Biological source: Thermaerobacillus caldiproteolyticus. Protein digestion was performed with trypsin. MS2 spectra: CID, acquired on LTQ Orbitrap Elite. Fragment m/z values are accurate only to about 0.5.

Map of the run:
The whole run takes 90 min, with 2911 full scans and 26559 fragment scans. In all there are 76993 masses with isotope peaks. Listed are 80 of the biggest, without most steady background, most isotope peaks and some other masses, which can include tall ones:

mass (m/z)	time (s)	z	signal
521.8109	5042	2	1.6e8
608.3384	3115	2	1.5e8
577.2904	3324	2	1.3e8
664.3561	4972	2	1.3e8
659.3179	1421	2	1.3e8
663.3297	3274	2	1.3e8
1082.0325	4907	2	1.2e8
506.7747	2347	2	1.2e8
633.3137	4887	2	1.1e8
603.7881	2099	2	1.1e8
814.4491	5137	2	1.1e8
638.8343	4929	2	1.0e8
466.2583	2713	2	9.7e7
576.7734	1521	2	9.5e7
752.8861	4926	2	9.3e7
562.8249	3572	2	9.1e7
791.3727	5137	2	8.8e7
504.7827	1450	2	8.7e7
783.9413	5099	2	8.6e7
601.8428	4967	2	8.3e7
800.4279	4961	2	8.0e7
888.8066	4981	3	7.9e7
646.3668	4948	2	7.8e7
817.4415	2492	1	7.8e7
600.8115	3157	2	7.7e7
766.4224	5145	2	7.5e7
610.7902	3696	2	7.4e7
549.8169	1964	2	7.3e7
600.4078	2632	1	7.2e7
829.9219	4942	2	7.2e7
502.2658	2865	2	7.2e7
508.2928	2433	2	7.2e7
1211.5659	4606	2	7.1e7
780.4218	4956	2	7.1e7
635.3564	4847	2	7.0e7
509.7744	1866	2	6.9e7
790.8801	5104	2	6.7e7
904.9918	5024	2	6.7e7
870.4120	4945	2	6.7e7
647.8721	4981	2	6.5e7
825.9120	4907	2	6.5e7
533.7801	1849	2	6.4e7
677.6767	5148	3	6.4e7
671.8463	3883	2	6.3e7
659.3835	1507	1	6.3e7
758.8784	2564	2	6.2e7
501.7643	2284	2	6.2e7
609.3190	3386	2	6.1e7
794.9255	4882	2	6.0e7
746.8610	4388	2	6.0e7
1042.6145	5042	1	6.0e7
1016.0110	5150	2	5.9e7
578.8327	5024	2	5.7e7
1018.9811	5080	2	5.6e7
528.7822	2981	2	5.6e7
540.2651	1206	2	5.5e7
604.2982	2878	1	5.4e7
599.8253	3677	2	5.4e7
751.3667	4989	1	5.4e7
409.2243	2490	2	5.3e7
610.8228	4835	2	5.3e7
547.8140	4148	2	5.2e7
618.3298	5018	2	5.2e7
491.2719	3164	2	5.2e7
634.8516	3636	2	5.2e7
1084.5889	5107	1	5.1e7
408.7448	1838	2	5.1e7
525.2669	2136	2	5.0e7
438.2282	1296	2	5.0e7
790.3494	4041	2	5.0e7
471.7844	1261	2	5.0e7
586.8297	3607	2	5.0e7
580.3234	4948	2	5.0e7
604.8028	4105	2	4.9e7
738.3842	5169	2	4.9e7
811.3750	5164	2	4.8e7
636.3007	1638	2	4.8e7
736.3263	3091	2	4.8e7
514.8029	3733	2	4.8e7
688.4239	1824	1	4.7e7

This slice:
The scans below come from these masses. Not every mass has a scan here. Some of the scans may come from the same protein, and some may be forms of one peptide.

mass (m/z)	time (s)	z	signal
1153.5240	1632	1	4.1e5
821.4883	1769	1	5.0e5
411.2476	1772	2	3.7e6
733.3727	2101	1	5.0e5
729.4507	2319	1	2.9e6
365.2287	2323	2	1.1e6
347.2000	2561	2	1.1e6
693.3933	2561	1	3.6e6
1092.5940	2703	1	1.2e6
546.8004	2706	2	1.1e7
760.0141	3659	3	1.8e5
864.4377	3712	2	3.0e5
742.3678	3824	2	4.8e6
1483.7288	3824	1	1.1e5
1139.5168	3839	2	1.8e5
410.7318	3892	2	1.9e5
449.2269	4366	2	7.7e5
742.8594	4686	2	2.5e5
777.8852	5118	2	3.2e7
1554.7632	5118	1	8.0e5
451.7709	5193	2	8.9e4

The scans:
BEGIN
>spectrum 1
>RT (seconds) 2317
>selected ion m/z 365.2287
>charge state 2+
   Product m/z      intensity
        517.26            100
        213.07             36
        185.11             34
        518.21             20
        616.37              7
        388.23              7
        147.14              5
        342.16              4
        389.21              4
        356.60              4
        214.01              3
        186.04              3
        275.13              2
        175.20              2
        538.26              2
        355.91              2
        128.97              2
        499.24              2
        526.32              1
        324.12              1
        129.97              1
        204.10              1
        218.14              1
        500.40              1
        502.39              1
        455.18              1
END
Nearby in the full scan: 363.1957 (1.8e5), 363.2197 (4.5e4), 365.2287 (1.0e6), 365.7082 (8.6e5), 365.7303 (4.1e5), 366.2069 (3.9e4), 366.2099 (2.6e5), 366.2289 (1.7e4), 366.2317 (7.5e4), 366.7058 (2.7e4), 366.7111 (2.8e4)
Candidate: LVEIAGK
Posterior probability: 99%
Protein: Branched-chain amino acid transport system substrate-binding protein (HNR31_002564, A0A7V9Z872, Thermaerobacillus caldiproteolyticus)
Fragment assignments:
- 147.14: y1
- 185.11: a2
- 204.10: y2
- 213.07: b2
- 275.13: y3
- 342.16: b3
- 388.23: y4
- 517.26: y5
- 518.21: y5 iso1
- 526.32: b5
- 616.37: y6

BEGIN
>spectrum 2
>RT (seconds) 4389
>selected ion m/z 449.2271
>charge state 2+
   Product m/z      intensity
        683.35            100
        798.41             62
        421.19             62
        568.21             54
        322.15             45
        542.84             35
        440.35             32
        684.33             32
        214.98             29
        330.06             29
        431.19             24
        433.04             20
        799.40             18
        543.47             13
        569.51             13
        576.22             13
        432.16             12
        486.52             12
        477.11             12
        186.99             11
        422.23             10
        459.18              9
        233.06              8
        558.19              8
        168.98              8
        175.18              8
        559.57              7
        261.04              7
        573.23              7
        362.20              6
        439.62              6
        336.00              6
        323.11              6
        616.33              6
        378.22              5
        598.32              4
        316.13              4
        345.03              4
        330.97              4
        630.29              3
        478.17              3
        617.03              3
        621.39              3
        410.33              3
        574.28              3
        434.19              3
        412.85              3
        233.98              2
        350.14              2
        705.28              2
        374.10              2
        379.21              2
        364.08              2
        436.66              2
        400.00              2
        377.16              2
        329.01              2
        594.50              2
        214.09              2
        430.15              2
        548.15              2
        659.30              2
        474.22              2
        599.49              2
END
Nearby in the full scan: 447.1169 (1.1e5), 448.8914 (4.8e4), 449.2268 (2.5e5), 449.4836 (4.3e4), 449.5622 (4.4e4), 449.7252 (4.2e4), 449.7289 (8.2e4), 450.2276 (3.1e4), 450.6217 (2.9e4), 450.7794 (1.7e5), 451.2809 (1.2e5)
Candidate: VN(+0.98)DFVFR
Posterior probability: 99%
Protein: Branched-chain amino acid transport system substrate-binding protein (HNR31_002564, A0A7V9Z872, Thermaerobacillus caldiproteolyticus)
Fragment assignments:
- 175.18: y1
- 186.99: a2
- 214.98: b2
- 322.15: y2
- 330.06: b3
- 421.19: y3
- 422.23: y3 iso1
- 440.35: parent-H2O(2+)
- 459.18: b4-H2O
- 477.11: b4
- 478.17: b4 iso1
- 558.19: b5-H2O
- 568.21: y4
- 576.22: b5
- 683.35: y5
- 684.33: y5 iso1
- 705.28: b6-H2O
- 798.41: y6
- 799.40: y6 iso1

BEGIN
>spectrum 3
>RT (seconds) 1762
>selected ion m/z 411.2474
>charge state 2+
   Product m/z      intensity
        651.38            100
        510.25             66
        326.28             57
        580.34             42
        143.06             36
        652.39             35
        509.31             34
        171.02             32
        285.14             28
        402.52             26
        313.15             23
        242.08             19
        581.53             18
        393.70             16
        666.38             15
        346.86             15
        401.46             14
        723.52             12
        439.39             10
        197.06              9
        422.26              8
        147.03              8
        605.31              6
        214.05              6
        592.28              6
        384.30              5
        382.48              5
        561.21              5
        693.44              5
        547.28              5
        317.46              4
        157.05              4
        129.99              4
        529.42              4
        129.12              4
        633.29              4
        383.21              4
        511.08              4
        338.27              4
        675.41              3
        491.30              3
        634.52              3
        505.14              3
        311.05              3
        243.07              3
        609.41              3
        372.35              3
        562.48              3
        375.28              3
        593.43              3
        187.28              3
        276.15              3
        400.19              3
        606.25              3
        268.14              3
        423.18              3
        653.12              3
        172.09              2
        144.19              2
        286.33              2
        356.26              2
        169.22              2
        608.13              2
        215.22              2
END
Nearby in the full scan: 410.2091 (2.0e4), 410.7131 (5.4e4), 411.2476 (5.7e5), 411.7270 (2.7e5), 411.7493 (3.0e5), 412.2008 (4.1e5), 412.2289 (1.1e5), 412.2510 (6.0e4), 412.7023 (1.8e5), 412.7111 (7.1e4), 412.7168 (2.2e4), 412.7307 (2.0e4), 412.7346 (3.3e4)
Candidate: GLAASFKK
Posterior probability: 99%
Protein: Branched-chain amino acid transport system substrate-binding protein (HNR31_002564, A0A7V9Z872, Thermaerobacillus caldiproteolyticus)
Fragment assignments:
- 129.12: y1-H2O
- 143.06: a2
- 147.03: y1
- 171.02: b2
- 214.05: a3
- 242.08: b3
- 285.14: a4
- 313.15: b4
- 326.28: y6(2+)
- 400.19: b5
- 402.52: parent-H2O(2+)
- 422.26: y3
- 423.18: y3 iso1
- 491.30: y4-H2O
- 509.31: y4
- 547.28: b6
- 580.34: y5
- 581.53: y5 iso1
- 651.38: y6
- 652.39: y6 iso1
- 675.41: b7

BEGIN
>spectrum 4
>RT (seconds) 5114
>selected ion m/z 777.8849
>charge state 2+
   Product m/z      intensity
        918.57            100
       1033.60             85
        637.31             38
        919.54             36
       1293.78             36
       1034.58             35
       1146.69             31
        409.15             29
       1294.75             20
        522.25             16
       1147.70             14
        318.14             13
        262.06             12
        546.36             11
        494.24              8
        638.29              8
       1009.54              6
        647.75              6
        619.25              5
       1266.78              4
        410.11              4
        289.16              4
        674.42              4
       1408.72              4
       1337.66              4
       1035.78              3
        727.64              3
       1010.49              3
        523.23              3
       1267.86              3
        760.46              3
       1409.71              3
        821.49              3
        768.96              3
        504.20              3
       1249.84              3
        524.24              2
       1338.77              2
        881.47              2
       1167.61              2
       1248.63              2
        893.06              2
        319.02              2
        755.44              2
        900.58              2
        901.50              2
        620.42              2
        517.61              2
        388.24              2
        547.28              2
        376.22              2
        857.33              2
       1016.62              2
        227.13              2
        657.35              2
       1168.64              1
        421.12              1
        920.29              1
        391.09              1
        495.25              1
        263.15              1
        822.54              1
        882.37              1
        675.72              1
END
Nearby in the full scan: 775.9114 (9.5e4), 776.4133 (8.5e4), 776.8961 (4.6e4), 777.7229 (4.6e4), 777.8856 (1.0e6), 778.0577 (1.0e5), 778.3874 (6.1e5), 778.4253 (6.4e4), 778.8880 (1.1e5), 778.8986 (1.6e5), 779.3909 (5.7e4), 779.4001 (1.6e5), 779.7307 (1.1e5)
Candidate: TC(+57.02)FIDPFQGTVAAK
Posterior probability: 99%
Protein: Branched-chain amino acid transport system substrate-binding protein (HNR31_002564, A0A7V9Z872, Thermaerobacillus caldiproteolyticus)
Fragment assignments:
- 262.06: b2
- 289.16: y3
- 409.15: b3
- 410.11: b3 iso1
- 494.24: a4
- 504.20: b4-H2O
- 522.25: b4
- 523.23: b4 iso1
- 546.36: y6
- 547.28: y6 iso1
- 619.25: b5-H2O
- 620.42: b5-H2O iso1
- 637.31: b5
- 638.29: b5 iso1
- 674.42: y7
- 727.64: y13(2+)
- 768.96: parent-H2O(2+)
- 821.49: y8
- 822.54: y8 iso1
- 881.47: b7
- 882.37: b7 iso1
- 900.58: y9-H2O
- 918.57: y9
- 919.54: y9 iso1
- 1009.54: b8
- 1010.49: b8 iso1
- 1033.60: y10
- 1034.58: y10 iso1
- 1146.69: y11
- 1147.70: y11 iso1
- 1167.61: b10
- 1168.64: b10 iso1
- 1248.63: b11-H2O
- 1293.78: y12
- 1294.75: y12 iso1
- 1337.66: b12
- 1338.77: b12 iso1
- 1408.72: b13
- 1409.71: b13 iso1

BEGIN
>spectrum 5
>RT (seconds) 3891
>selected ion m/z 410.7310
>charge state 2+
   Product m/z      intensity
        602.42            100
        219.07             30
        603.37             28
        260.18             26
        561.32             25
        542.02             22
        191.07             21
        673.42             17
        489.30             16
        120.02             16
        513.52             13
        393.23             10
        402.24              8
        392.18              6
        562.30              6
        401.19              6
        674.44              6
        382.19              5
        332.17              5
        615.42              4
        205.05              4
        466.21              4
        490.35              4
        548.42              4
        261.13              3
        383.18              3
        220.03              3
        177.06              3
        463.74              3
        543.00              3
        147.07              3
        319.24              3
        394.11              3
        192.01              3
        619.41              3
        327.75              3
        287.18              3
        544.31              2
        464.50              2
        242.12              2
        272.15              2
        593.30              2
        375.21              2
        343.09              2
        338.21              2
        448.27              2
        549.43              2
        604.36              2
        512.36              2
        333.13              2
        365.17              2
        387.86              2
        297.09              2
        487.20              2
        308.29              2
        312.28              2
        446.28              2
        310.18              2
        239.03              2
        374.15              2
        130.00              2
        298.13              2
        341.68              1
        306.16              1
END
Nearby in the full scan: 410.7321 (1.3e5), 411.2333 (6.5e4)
Candidate: FAINDLK
Posterior probability: 99%
Protein: Branched-chain amino acid transport system substrate-binding protein (HNR31_002564, A0A7V9Z872, Thermaerobacillus caldiproteolyticus)
Fragment assignments:
- 147.07: y1
- 191.07: a2
- 219.07: b2
- 260.18: y2
- 332.17: b3
- 375.21: y3
- 489.30: y4
- 490.35: y4 iso1
- 544.31: b5-NH3
- 561.32: b5
- 562.30: b5 iso1
- 602.42: y5
- 603.37: y5 iso1
- 673.42: y6

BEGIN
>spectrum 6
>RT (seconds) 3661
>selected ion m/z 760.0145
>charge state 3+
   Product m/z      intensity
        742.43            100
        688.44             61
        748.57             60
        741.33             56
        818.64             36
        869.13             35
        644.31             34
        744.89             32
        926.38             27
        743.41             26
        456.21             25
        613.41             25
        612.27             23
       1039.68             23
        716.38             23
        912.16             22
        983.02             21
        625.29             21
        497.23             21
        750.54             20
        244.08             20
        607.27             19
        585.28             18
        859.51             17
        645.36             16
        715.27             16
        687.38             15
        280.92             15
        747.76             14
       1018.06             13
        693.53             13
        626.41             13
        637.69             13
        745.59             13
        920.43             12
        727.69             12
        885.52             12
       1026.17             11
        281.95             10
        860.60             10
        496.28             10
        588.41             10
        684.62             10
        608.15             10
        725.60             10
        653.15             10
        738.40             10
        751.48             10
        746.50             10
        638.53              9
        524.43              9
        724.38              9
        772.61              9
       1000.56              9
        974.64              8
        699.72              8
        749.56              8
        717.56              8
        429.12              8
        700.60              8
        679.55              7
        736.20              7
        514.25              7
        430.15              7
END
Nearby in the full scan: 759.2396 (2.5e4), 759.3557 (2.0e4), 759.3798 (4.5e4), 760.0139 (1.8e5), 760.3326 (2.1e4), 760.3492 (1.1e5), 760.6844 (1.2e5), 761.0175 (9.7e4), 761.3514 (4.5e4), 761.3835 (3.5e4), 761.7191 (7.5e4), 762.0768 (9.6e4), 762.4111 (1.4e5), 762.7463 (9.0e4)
Candidate: EALNNTFITN(+0.98)HYSSNDPDPK
Posterior probability: 70%
Could also be: EALNNTFITNHYSSN(+0.98)DPDPK [25%]
The fragments leave the site open.
Protein: Branched-chain amino acid transport system substrate-binding protein (HNR31_002564, A0A7V9Z872, Thermaerobacillus caldiproteolyticus)
Fragment assignments, taking the likeliest candidate:
- 244.08: y2
- 456.21: y4
- 514.25: a5
- 625.29: b6-H2O
- 637.69: y11(2+)
- 688.44: y12(2+)
- 693.53: y18(3+)
- 744.89: y13(2+)
- 818.64: y14(2+)
- 859.51: y8
- 860.60: y8 iso1
- 869.13: y15(2+)
- 912.16: b16(2+)
- 926.38: y16(2+)
- 983.02: y17(2+)
- 1018.06: b18(2+)
- 1039.68: y18(2+)

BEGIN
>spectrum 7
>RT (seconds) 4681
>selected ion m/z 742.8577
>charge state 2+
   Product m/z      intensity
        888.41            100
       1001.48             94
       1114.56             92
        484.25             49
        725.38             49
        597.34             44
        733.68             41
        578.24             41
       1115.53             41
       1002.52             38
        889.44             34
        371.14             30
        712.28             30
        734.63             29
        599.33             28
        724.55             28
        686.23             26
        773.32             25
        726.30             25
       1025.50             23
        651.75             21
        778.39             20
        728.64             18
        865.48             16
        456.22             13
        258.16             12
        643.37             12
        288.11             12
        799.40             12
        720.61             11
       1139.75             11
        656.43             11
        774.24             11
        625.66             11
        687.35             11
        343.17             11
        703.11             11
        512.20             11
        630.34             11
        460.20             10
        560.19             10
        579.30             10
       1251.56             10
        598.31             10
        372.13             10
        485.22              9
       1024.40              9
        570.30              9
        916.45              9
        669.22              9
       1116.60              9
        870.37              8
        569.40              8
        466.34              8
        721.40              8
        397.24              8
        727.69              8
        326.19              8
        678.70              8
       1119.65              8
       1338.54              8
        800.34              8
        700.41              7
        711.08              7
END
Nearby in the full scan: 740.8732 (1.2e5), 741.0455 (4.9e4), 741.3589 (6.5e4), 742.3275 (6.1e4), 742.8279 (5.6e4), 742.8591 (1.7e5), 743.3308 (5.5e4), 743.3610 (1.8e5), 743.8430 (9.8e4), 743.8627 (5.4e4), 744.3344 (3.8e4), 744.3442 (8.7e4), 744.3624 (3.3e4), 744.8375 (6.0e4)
Candidate: N(+0.98)AAILIDSSSDYSK
Posterior probability: 98%
Protein: Branched-chain amino acid transport system substrate-binding protein (HNR31_002564, A0A7V9Z872, Thermaerobacillus caldiproteolyticus)
Fragment assignments:
- 258.16: b3
- 343.17: a4
- 371.14: b4
- 372.13: b4 iso1
- 397.24: y3
- 456.22: a5
- 466.34: b5-H2O
- 484.25: b5
- 485.22: b5 iso1
- 512.20: y4
- 569.40: a6
- 597.34: b6
- 598.31: b6 iso1
- 599.33: y5
- 669.22: y6-NH3
- 686.23: y6
- 687.35: y6 iso1
- 712.28: b7
- 733.68: parent-H2O(2+)
- 773.32: y7
- 774.24: y7 iso1
- 799.40: b8
- 800.34: b8 iso1
- 870.37: y8-H2O
- 888.41: y8
- 889.44: y8 iso1
- 1001.48: y9
- 1002.52: y9 iso1
- 1114.56: y10
- 1115.53: y10 iso1
- 1251.56: b12
- 1338.54: b13

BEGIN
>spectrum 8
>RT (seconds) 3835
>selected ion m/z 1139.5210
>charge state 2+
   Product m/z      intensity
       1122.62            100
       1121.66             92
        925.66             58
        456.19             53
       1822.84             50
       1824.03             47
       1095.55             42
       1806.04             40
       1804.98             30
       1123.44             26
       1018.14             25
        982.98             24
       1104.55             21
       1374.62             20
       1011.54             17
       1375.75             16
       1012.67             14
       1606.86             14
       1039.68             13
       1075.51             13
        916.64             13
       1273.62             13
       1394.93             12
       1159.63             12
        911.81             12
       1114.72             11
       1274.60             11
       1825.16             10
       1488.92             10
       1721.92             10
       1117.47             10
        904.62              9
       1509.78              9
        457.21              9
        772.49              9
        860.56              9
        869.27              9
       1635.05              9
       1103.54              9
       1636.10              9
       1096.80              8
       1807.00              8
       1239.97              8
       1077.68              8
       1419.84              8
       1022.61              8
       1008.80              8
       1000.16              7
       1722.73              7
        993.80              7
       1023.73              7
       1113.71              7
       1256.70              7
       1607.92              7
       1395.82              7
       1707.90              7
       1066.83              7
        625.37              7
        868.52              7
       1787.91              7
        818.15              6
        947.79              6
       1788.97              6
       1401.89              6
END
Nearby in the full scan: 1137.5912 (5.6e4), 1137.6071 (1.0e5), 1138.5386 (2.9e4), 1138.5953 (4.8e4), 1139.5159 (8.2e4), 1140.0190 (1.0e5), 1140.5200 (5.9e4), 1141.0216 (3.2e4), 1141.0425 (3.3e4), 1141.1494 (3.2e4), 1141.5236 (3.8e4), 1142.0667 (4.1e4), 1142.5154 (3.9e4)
Candidate: EALN(+0.98)NTFITNHYSSNDPDPK
Posterior probability: 50%
Could also be: EALNN(+0.98)TFITNHYSSNDPDPK [40%]; EALNNTFITN(+0.98)HYSSNDPDPK [5%]
The fragments leave the site open.
Protein: Branched-chain amino acid transport system substrate-binding protein (HNR31_002564, A0A7V9Z872, Thermaerobacillus caldiproteolyticus)
Fragment assignments, taking the likeliest candidate:
- 456.19: y4
- 457.21: y4 iso1
- 772.49: y7
- 818.15: y14(2+)
- 868.52: y15(2+)
- 904.62: b8
- 916.64: y16-H2O(2+)
- 925.66: y16(2+)
- 982.98: y17(2+)
- 1018.14: b18(2+)
- 1022.61: y9
- 1039.68: y18(2+)
- 1159.63: y10
- 1256.70: b11
- 1273.62: y11
- 1274.60: y11 iso1
- 1374.62: y12
- 1375.75: y12 iso1
- 1419.84: b12
- 1707.90: b15
- 1822.84: b16
- 1824.03: b16 iso1

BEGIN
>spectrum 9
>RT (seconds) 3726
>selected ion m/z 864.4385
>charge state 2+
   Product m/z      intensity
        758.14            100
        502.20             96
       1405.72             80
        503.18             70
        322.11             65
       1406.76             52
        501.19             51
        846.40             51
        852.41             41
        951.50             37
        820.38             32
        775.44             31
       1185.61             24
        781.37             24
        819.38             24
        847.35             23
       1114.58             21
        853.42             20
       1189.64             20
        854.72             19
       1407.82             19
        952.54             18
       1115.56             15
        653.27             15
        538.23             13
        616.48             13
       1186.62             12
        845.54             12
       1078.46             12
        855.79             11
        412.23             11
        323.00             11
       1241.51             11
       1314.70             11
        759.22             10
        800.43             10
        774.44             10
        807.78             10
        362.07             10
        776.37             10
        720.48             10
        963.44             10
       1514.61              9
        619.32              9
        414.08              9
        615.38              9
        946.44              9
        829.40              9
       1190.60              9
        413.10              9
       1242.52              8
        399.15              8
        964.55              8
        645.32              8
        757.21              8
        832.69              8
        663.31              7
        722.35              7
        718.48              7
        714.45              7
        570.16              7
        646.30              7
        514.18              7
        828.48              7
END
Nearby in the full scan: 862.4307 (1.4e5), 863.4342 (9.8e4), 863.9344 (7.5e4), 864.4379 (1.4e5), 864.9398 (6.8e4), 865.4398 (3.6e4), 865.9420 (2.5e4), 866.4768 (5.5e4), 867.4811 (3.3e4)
Candidate: IVAEEAYVAKDTDFR as its M+1 isotope
Posterior probability: 99%
Protein: Branched-chain amino acid transport system substrate-binding protein (HNR31_002564, A0A7V9Z872, Thermaerobacillus caldiproteolyticus)
Fragment assignments:
- 322.11: y2
- 514.18: a5
- 538.23: y4
- 653.27: y5
- 722.35: y12(2+)
- 758.14: y13(2+)
- 781.37: y6
- 852.41: y7
- 853.42: y7 iso1
- 946.44: b9
- 951.50: y8
- 952.54: y8 iso1
- 1114.58: y9
- 1115.56: y9 iso1
- 1185.61: y10
- 1186.62: y10 iso1
- 1189.64: b11
- 1190.60: b11 iso1
- 1314.70: y11
- 1405.72: b13
- 1406.76: b13 iso1
- 1514.61: y13

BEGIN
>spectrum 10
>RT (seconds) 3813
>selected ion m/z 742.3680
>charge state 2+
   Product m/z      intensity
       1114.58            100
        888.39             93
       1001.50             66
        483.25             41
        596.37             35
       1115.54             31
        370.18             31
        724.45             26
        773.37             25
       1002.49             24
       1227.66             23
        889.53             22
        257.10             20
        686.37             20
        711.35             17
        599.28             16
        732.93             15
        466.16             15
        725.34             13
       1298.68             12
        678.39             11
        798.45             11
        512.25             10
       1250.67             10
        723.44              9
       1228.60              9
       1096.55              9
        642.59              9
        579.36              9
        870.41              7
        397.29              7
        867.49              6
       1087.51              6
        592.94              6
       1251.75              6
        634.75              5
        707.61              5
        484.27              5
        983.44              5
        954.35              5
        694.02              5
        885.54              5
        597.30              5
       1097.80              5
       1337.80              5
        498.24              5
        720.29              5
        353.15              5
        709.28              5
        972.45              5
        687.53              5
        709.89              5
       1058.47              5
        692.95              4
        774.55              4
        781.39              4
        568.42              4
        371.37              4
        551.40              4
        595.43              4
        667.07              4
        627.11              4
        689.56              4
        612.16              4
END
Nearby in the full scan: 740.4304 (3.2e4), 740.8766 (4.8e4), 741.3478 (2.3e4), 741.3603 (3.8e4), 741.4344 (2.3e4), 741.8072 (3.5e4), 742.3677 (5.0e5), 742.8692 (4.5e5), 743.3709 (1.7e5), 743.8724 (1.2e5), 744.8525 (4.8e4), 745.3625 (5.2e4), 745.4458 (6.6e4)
Relative to scan 7, the neutral mass is about 0.98 Da lighter. Shared peaks include scan 7's y3, y4, y5, y6, y7, y8, y9 and y10.
Candidate: NAAILIDSSSDYSK
Posterior probability: 99%
Protein: Branched-chain amino acid transport system substrate-binding protein (HNR31_002564, A0A7V9Z872, Thermaerobacillus caldiproteolyticus)
Fragment assignments:
- 257.10: b3
- 353.15: b4-NH3
- 370.18: b4
- 371.37: b4 iso1
- 397.29: y3
- 466.16: b5-NH3
- 483.25: b5
- 484.27: b5 iso1
- 512.25: y4
- 568.42: a6
- 579.36: b6-NH3
- 596.37: b6
- 597.30: b6 iso1
- 599.28: y5
- 686.37: y6
- 687.53: y6 iso1
- 711.35: b7
- 773.37: y7
- 774.55: y7 iso1
- 781.39: b8-NH3
- 798.45: b8
- 867.49: b9-H2O
- 870.41: y8-H2O
- 885.54: b9
- 888.39: y8
- 889.53: y8 iso1
- 972.45: b10
- 983.44: y9-H2O
- 1001.50: y9
- 1002.49: y9 iso1
- 1087.51: b11
- 1096.55: y10-H2O
- 1114.58: y10
- 1115.54: y10 iso1
- 1227.66: y11
- 1228.60: y11 iso1
- 1250.67: b12
- 1251.75: b12 iso1
- 1298.68: y12

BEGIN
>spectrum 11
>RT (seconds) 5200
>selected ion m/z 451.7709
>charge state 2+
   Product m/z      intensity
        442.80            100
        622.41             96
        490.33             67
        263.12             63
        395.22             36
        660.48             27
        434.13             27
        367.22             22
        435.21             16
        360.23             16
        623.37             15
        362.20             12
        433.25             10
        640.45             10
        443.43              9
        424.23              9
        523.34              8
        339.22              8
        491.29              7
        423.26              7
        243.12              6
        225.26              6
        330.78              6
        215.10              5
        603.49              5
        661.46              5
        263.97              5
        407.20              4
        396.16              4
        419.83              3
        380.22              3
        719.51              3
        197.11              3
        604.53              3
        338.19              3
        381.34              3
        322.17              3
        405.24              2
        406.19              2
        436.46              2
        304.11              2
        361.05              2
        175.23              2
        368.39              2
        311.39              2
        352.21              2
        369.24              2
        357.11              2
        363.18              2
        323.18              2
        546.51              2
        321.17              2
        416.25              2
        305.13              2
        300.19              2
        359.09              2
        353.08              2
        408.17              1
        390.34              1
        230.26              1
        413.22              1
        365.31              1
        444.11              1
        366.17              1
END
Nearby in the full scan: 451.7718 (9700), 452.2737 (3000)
Candidate: ELGLKVPF
Posterior probability: 99%
Protein: Branched-chain amino acid transport system substrate-binding protein (HNR31_002564, A0A7V9Z872, Thermaerobacillus caldiproteolyticus)
Fragment assignments:
- 215.10: a2
- 225.26: b2-H2O
- 243.12: b2
- 263.12: y2
- 330.78: y6(2+)
- 362.20: y3
- 363.18: y3 iso1
- 395.22: b4-H2O
- 396.16: b4-H2O iso1
- 442.80: parent-H2O(2+)
- 490.33: y4
- 491.29: y4 iso1
- 523.34: b5-H2O
- 603.49: y5
- 622.41: b6-H2O
- 640.45: b6
- 660.48: y6
- 661.46: y6 iso1
- 719.51: b7-H2O

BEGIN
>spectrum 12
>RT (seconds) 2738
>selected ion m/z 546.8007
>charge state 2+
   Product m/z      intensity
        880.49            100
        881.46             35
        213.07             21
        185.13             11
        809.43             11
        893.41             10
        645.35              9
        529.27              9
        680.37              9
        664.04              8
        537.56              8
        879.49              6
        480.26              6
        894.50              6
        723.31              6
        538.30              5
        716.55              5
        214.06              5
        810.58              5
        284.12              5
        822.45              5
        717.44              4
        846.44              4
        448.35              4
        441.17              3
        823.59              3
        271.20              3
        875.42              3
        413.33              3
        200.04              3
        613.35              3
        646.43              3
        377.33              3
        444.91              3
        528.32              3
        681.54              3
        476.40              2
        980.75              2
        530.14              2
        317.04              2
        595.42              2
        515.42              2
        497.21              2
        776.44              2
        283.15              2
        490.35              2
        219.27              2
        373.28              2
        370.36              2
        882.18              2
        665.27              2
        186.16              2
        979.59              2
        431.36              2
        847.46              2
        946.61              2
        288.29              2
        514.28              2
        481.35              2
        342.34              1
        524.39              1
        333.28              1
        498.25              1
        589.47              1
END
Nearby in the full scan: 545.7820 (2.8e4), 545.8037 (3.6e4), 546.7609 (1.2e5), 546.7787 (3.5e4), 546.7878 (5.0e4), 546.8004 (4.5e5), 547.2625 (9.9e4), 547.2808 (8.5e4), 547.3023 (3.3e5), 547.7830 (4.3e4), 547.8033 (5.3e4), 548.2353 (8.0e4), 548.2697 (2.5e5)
Candidate: IVAEEAYVAK
Posterior probability: 99%
Protein: Branched-chain amino acid transport system substrate-binding protein (HNR31_002564, A0A7V9Z872, Thermaerobacillus caldiproteolyticus)
Fragment assignments:
- 185.13: a2
- 200.04: y2-H2O
- 213.07: b2
- 284.12: b3
- 413.33: b4
- 480.26: y4
- 481.35: y4 iso1
- 595.42: b6-H2O
- 613.35: b6
- 680.37: y6
- 681.54: y6 iso1
- 776.44: b7
- 809.43: y7
- 810.58: y7 iso1
- 875.42: b8
- 880.49: y8
- 881.46: y8 iso1

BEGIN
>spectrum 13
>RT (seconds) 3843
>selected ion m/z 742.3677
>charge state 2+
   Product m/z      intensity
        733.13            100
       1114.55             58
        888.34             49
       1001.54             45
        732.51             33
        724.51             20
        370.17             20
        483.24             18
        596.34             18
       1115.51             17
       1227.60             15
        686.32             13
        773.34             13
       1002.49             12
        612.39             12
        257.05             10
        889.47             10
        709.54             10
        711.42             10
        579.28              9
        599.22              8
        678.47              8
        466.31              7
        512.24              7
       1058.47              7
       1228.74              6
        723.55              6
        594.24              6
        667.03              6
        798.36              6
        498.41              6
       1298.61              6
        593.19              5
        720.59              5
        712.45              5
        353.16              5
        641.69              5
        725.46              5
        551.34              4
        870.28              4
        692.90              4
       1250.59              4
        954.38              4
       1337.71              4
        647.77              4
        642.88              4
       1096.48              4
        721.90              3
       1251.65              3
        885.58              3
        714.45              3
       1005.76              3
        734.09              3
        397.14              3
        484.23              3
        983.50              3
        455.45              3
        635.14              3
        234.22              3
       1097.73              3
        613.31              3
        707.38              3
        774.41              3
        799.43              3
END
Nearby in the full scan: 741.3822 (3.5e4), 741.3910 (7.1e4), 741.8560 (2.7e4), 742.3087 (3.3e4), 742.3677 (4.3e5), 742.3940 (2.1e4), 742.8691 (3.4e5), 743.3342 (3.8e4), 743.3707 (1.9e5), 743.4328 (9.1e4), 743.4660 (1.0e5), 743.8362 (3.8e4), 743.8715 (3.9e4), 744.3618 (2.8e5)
Same precursor as scan 10. The peaks in common include scan 10's y5, y6, y7, y8, y9, y10, y11 and y12.
Candidate: NAAILIDSSSDYSK
Posterior probability: 99%
Protein: Branched-chain amino acid transport system substrate-binding protein (HNR31_002564, A0A7V9Z872, Thermaerobacillus caldiproteolyticus)
Fragment assignments:
- 234.22: y2
- 257.05: b3
- 353.16: b4-NH3
- 370.17: b4
- 397.14: y3
- 466.31: b5-NH3
- 483.24: b5
- 484.23: b5 iso1
- 512.24: y4
- 579.28: b6-NH3
- 596.34: b6
- 599.22: y5
- 686.32: y6
- 711.42: b7
- 712.45: b7 iso1
- 733.13: parent-H2O(2+)
- 773.34: y7
- 774.41: y7 iso1
- 798.36: b8
- 799.43: b8 iso1
- 870.28: y8-H2O
- 885.58: b9
- 888.34: y8
- 889.47: y8 iso1
- 983.50: y9-H2O
- 1001.54: y9
- 1002.49: y9 iso1
- 1096.48: y10-H2O
- 1114.55: y10
- 1115.51: y10 iso1
- 1227.60: y11
- 1228.74: y11 iso1
- 1250.59: b12
- 1251.65: b12 iso1
- 1298.61: y12
- 1337.71: b13

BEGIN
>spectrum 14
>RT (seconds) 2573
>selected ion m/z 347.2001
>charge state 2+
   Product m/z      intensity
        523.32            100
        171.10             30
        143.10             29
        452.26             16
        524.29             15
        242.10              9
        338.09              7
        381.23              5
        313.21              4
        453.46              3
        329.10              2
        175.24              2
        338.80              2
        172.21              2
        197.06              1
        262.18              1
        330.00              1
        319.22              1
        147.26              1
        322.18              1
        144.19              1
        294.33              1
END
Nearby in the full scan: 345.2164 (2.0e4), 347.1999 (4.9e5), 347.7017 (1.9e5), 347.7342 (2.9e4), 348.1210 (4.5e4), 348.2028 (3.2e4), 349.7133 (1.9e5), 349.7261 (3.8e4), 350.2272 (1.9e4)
Relative to scan 3, the neutral mass is about 128.09 Da lighter. Shared peaks include scan 3's b2, b3 and b4. Shifted by that mass: scan 3's y4 to 381.23 (y3 here), y5 to 452.26 (y4 here), y6 to 523.32 (y5 here).
Candidate: GLAASFK
Posterior probability: 95%
Protein: Branched-chain amino acid transport system substrate-binding protein (HNR31_002564, A0A7V9Z872, Thermaerobacillus caldiproteolyticus)
Fragment assignments:
- 143.10: a2
- 171.10: b2
- 242.10: b3
- 313.21: b4
- 338.09: parent-H2O(2+)
- 381.23: y3
- 452.26: y4
- 453.46: y4 iso1
- 523.32: y5
- 524.29: y5 iso1

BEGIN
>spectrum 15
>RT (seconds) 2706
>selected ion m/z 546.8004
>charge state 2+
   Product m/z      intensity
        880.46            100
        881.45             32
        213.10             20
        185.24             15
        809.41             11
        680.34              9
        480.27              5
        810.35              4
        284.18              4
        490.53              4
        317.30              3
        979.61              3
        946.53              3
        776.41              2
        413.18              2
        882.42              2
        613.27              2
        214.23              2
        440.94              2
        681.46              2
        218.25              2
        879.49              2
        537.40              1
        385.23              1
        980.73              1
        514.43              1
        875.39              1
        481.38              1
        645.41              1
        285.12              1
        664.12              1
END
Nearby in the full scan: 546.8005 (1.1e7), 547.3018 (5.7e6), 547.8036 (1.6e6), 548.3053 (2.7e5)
The same precursor as scan 12. Shared peaks include scan 12's b2, b3, b4, b7, y4, y6, y7 and y8.
Candidate: IVAEEAYVAK
Posterior probability: 99%
Protein: Branched-chain amino acid transport system substrate-binding protein (HNR31_002564, A0A7V9Z872, Thermaerobacillus caldiproteolyticus)
Fragment assignments:
- 185.24: a2
- 213.10: b2
- 284.18: b3
- 317.30: y3
- 413.18: b4
- 480.27: y4
- 481.38: y4 iso1
- 490.53: y9(2+)
- 680.34: y6
- 681.46: y6 iso1
- 776.41: b7
- 809.41: y7
- 810.35: y7 iso1
- 880.46: y8
- 881.45: y8 iso1
- 946.53: b9
- 979.61: y9
- 980.73: y9 iso1

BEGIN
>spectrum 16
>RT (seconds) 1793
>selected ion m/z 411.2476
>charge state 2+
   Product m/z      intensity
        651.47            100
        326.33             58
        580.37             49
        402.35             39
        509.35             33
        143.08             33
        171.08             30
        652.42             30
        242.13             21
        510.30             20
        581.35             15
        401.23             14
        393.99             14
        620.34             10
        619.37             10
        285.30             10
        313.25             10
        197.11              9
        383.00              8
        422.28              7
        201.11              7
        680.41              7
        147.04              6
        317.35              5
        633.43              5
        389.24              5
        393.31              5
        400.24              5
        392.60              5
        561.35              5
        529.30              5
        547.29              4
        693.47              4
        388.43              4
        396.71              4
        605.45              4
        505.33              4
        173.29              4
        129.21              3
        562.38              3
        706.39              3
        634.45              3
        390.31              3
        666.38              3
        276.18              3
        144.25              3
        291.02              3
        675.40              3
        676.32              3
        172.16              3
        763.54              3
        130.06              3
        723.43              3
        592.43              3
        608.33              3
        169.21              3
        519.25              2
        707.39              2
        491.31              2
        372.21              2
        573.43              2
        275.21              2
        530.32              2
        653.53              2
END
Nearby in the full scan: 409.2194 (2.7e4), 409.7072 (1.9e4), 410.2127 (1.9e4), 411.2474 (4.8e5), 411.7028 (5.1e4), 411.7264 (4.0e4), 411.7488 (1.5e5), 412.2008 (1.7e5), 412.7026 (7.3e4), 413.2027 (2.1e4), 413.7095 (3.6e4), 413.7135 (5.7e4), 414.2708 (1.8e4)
Same precursor as scan 3. Shared peaks include scan 3's b6, b7, y1, y3, y4, y5, y6 and y6(2+).
Candidate: GLAASFKK
Posterior probability: 99%
Protein: Branched-chain amino acid transport system substrate-binding protein (HNR31_002564, A0A7V9Z872, Thermaerobacillus caldiproteolyticus)
Fragment assignments:
- 143.08: a2
- 147.04: y1
- 171.08: b2
- 242.13: b3
- 275.21: y2
- 313.25: b4
- 326.33: y6(2+)
- 372.21: a5
- 400.24: b5
- 402.35: parent-H2O(2+)
- 422.28: y3
- 491.31: y4-H2O
- 509.35: y4
- 529.30: b6-H2O
- 547.29: b6
- 580.37: y5
- 581.35: y5 iso1
- 633.43: y6-H2O
- 651.47: y6
- 652.42: y6 iso1
- 675.40: b7

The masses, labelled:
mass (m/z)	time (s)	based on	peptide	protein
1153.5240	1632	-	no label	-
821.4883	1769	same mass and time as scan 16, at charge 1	GLAASFKK	Branched-chain amino acid transport system substrate-binding protein (A0A7V9Z872)
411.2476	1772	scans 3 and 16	GLAASFKK	Branched-chain amino acid transport system substrate-binding protein (A0A7V9Z872)
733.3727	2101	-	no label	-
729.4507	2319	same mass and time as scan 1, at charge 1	LVEIAGK	Branched-chain amino acid transport system substrate-binding protein (A0A7V9Z872)
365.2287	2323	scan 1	LVEIAGK	Branched-chain amino acid transport system substrate-binding protein (A0A7V9Z872)
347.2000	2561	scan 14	GLAASFK	Branched-chain amino acid transport system substrate-binding protein (A0A7V9Z872)
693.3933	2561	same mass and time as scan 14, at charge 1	GLAASFK	Branched-chain amino acid transport system substrate-binding protein (A0A7V9Z872)
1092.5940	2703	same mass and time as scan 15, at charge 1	IVAEEAYVAK	Branched-chain amino acid transport system substrate-binding protein (A0A7V9Z872)
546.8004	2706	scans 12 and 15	IVAEEAYVAK	Branched-chain amino acid transport system substrate-binding protein (A0A7V9Z872)
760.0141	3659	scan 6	EALNNTFITN(+0.98)HYSSNDPDPK (site uncertain)	Branched-chain amino acid transport system substrate-binding protein (A0A7V9Z872)
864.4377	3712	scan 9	IVAEEAYVAKDTDFR as its M+1 isotope	Branched-chain amino acid transport system substrate-binding protein (A0A7V9Z872)
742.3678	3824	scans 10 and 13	NAAILIDSSSDYSK	Branched-chain amino acid transport system substrate-binding protein (A0A7V9Z872)
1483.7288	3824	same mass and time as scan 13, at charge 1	NAAILIDSSSDYSK	Branched-chain amino acid transport system substrate-binding protein (A0A7V9Z872)
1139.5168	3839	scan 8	EALN(+0.98)NTFITNHYSSNDPDPK (site uncertain)	Branched-chain amino acid transport system substrate-binding protein (A0A7V9Z872)
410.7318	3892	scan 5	FAINDLK	Branched-chain amino acid transport system substrate-binding protein (A0A7V9Z872)
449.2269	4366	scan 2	VN(+0.98)DFVFR	Branched-chain amino acid transport system substrate-binding protein (A0A7V9Z872)
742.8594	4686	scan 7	N(+0.98)AAILIDSSSDYSK	Branched-chain amino acid transport system substrate-binding protein (A0A7V9Z872)
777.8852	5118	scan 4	TC(+57.02)FIDPFQGTVAAK	Branched-chain amino acid transport system substrate-binding protein (A0A7V9Z872)
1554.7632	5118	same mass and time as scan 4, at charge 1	TC(+57.02)FIDPFQGTVAAK	Branched-chain amino acid transport system substrate-binding protein (A0A7V9Z872)
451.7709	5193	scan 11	ELGLKVPF	Branched-chain amino acid transport system substrate-binding protein (A0A7V9Z872)

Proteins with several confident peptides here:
- Scans 1, 2, 3, 4, 5, 6, 7, 8, 9, 10, 11, 12, 13, 14, 15 and 16: 11 peptides of Branched-chain amino acid transport system substrate-binding protein (HNR31_002564, A0A7V9Z872, Thermaerobacillus caldiproteolyticus). These scans cover residues 155-182, 185-206, 215-229, 261-268 and 279-305 of its 397 residues.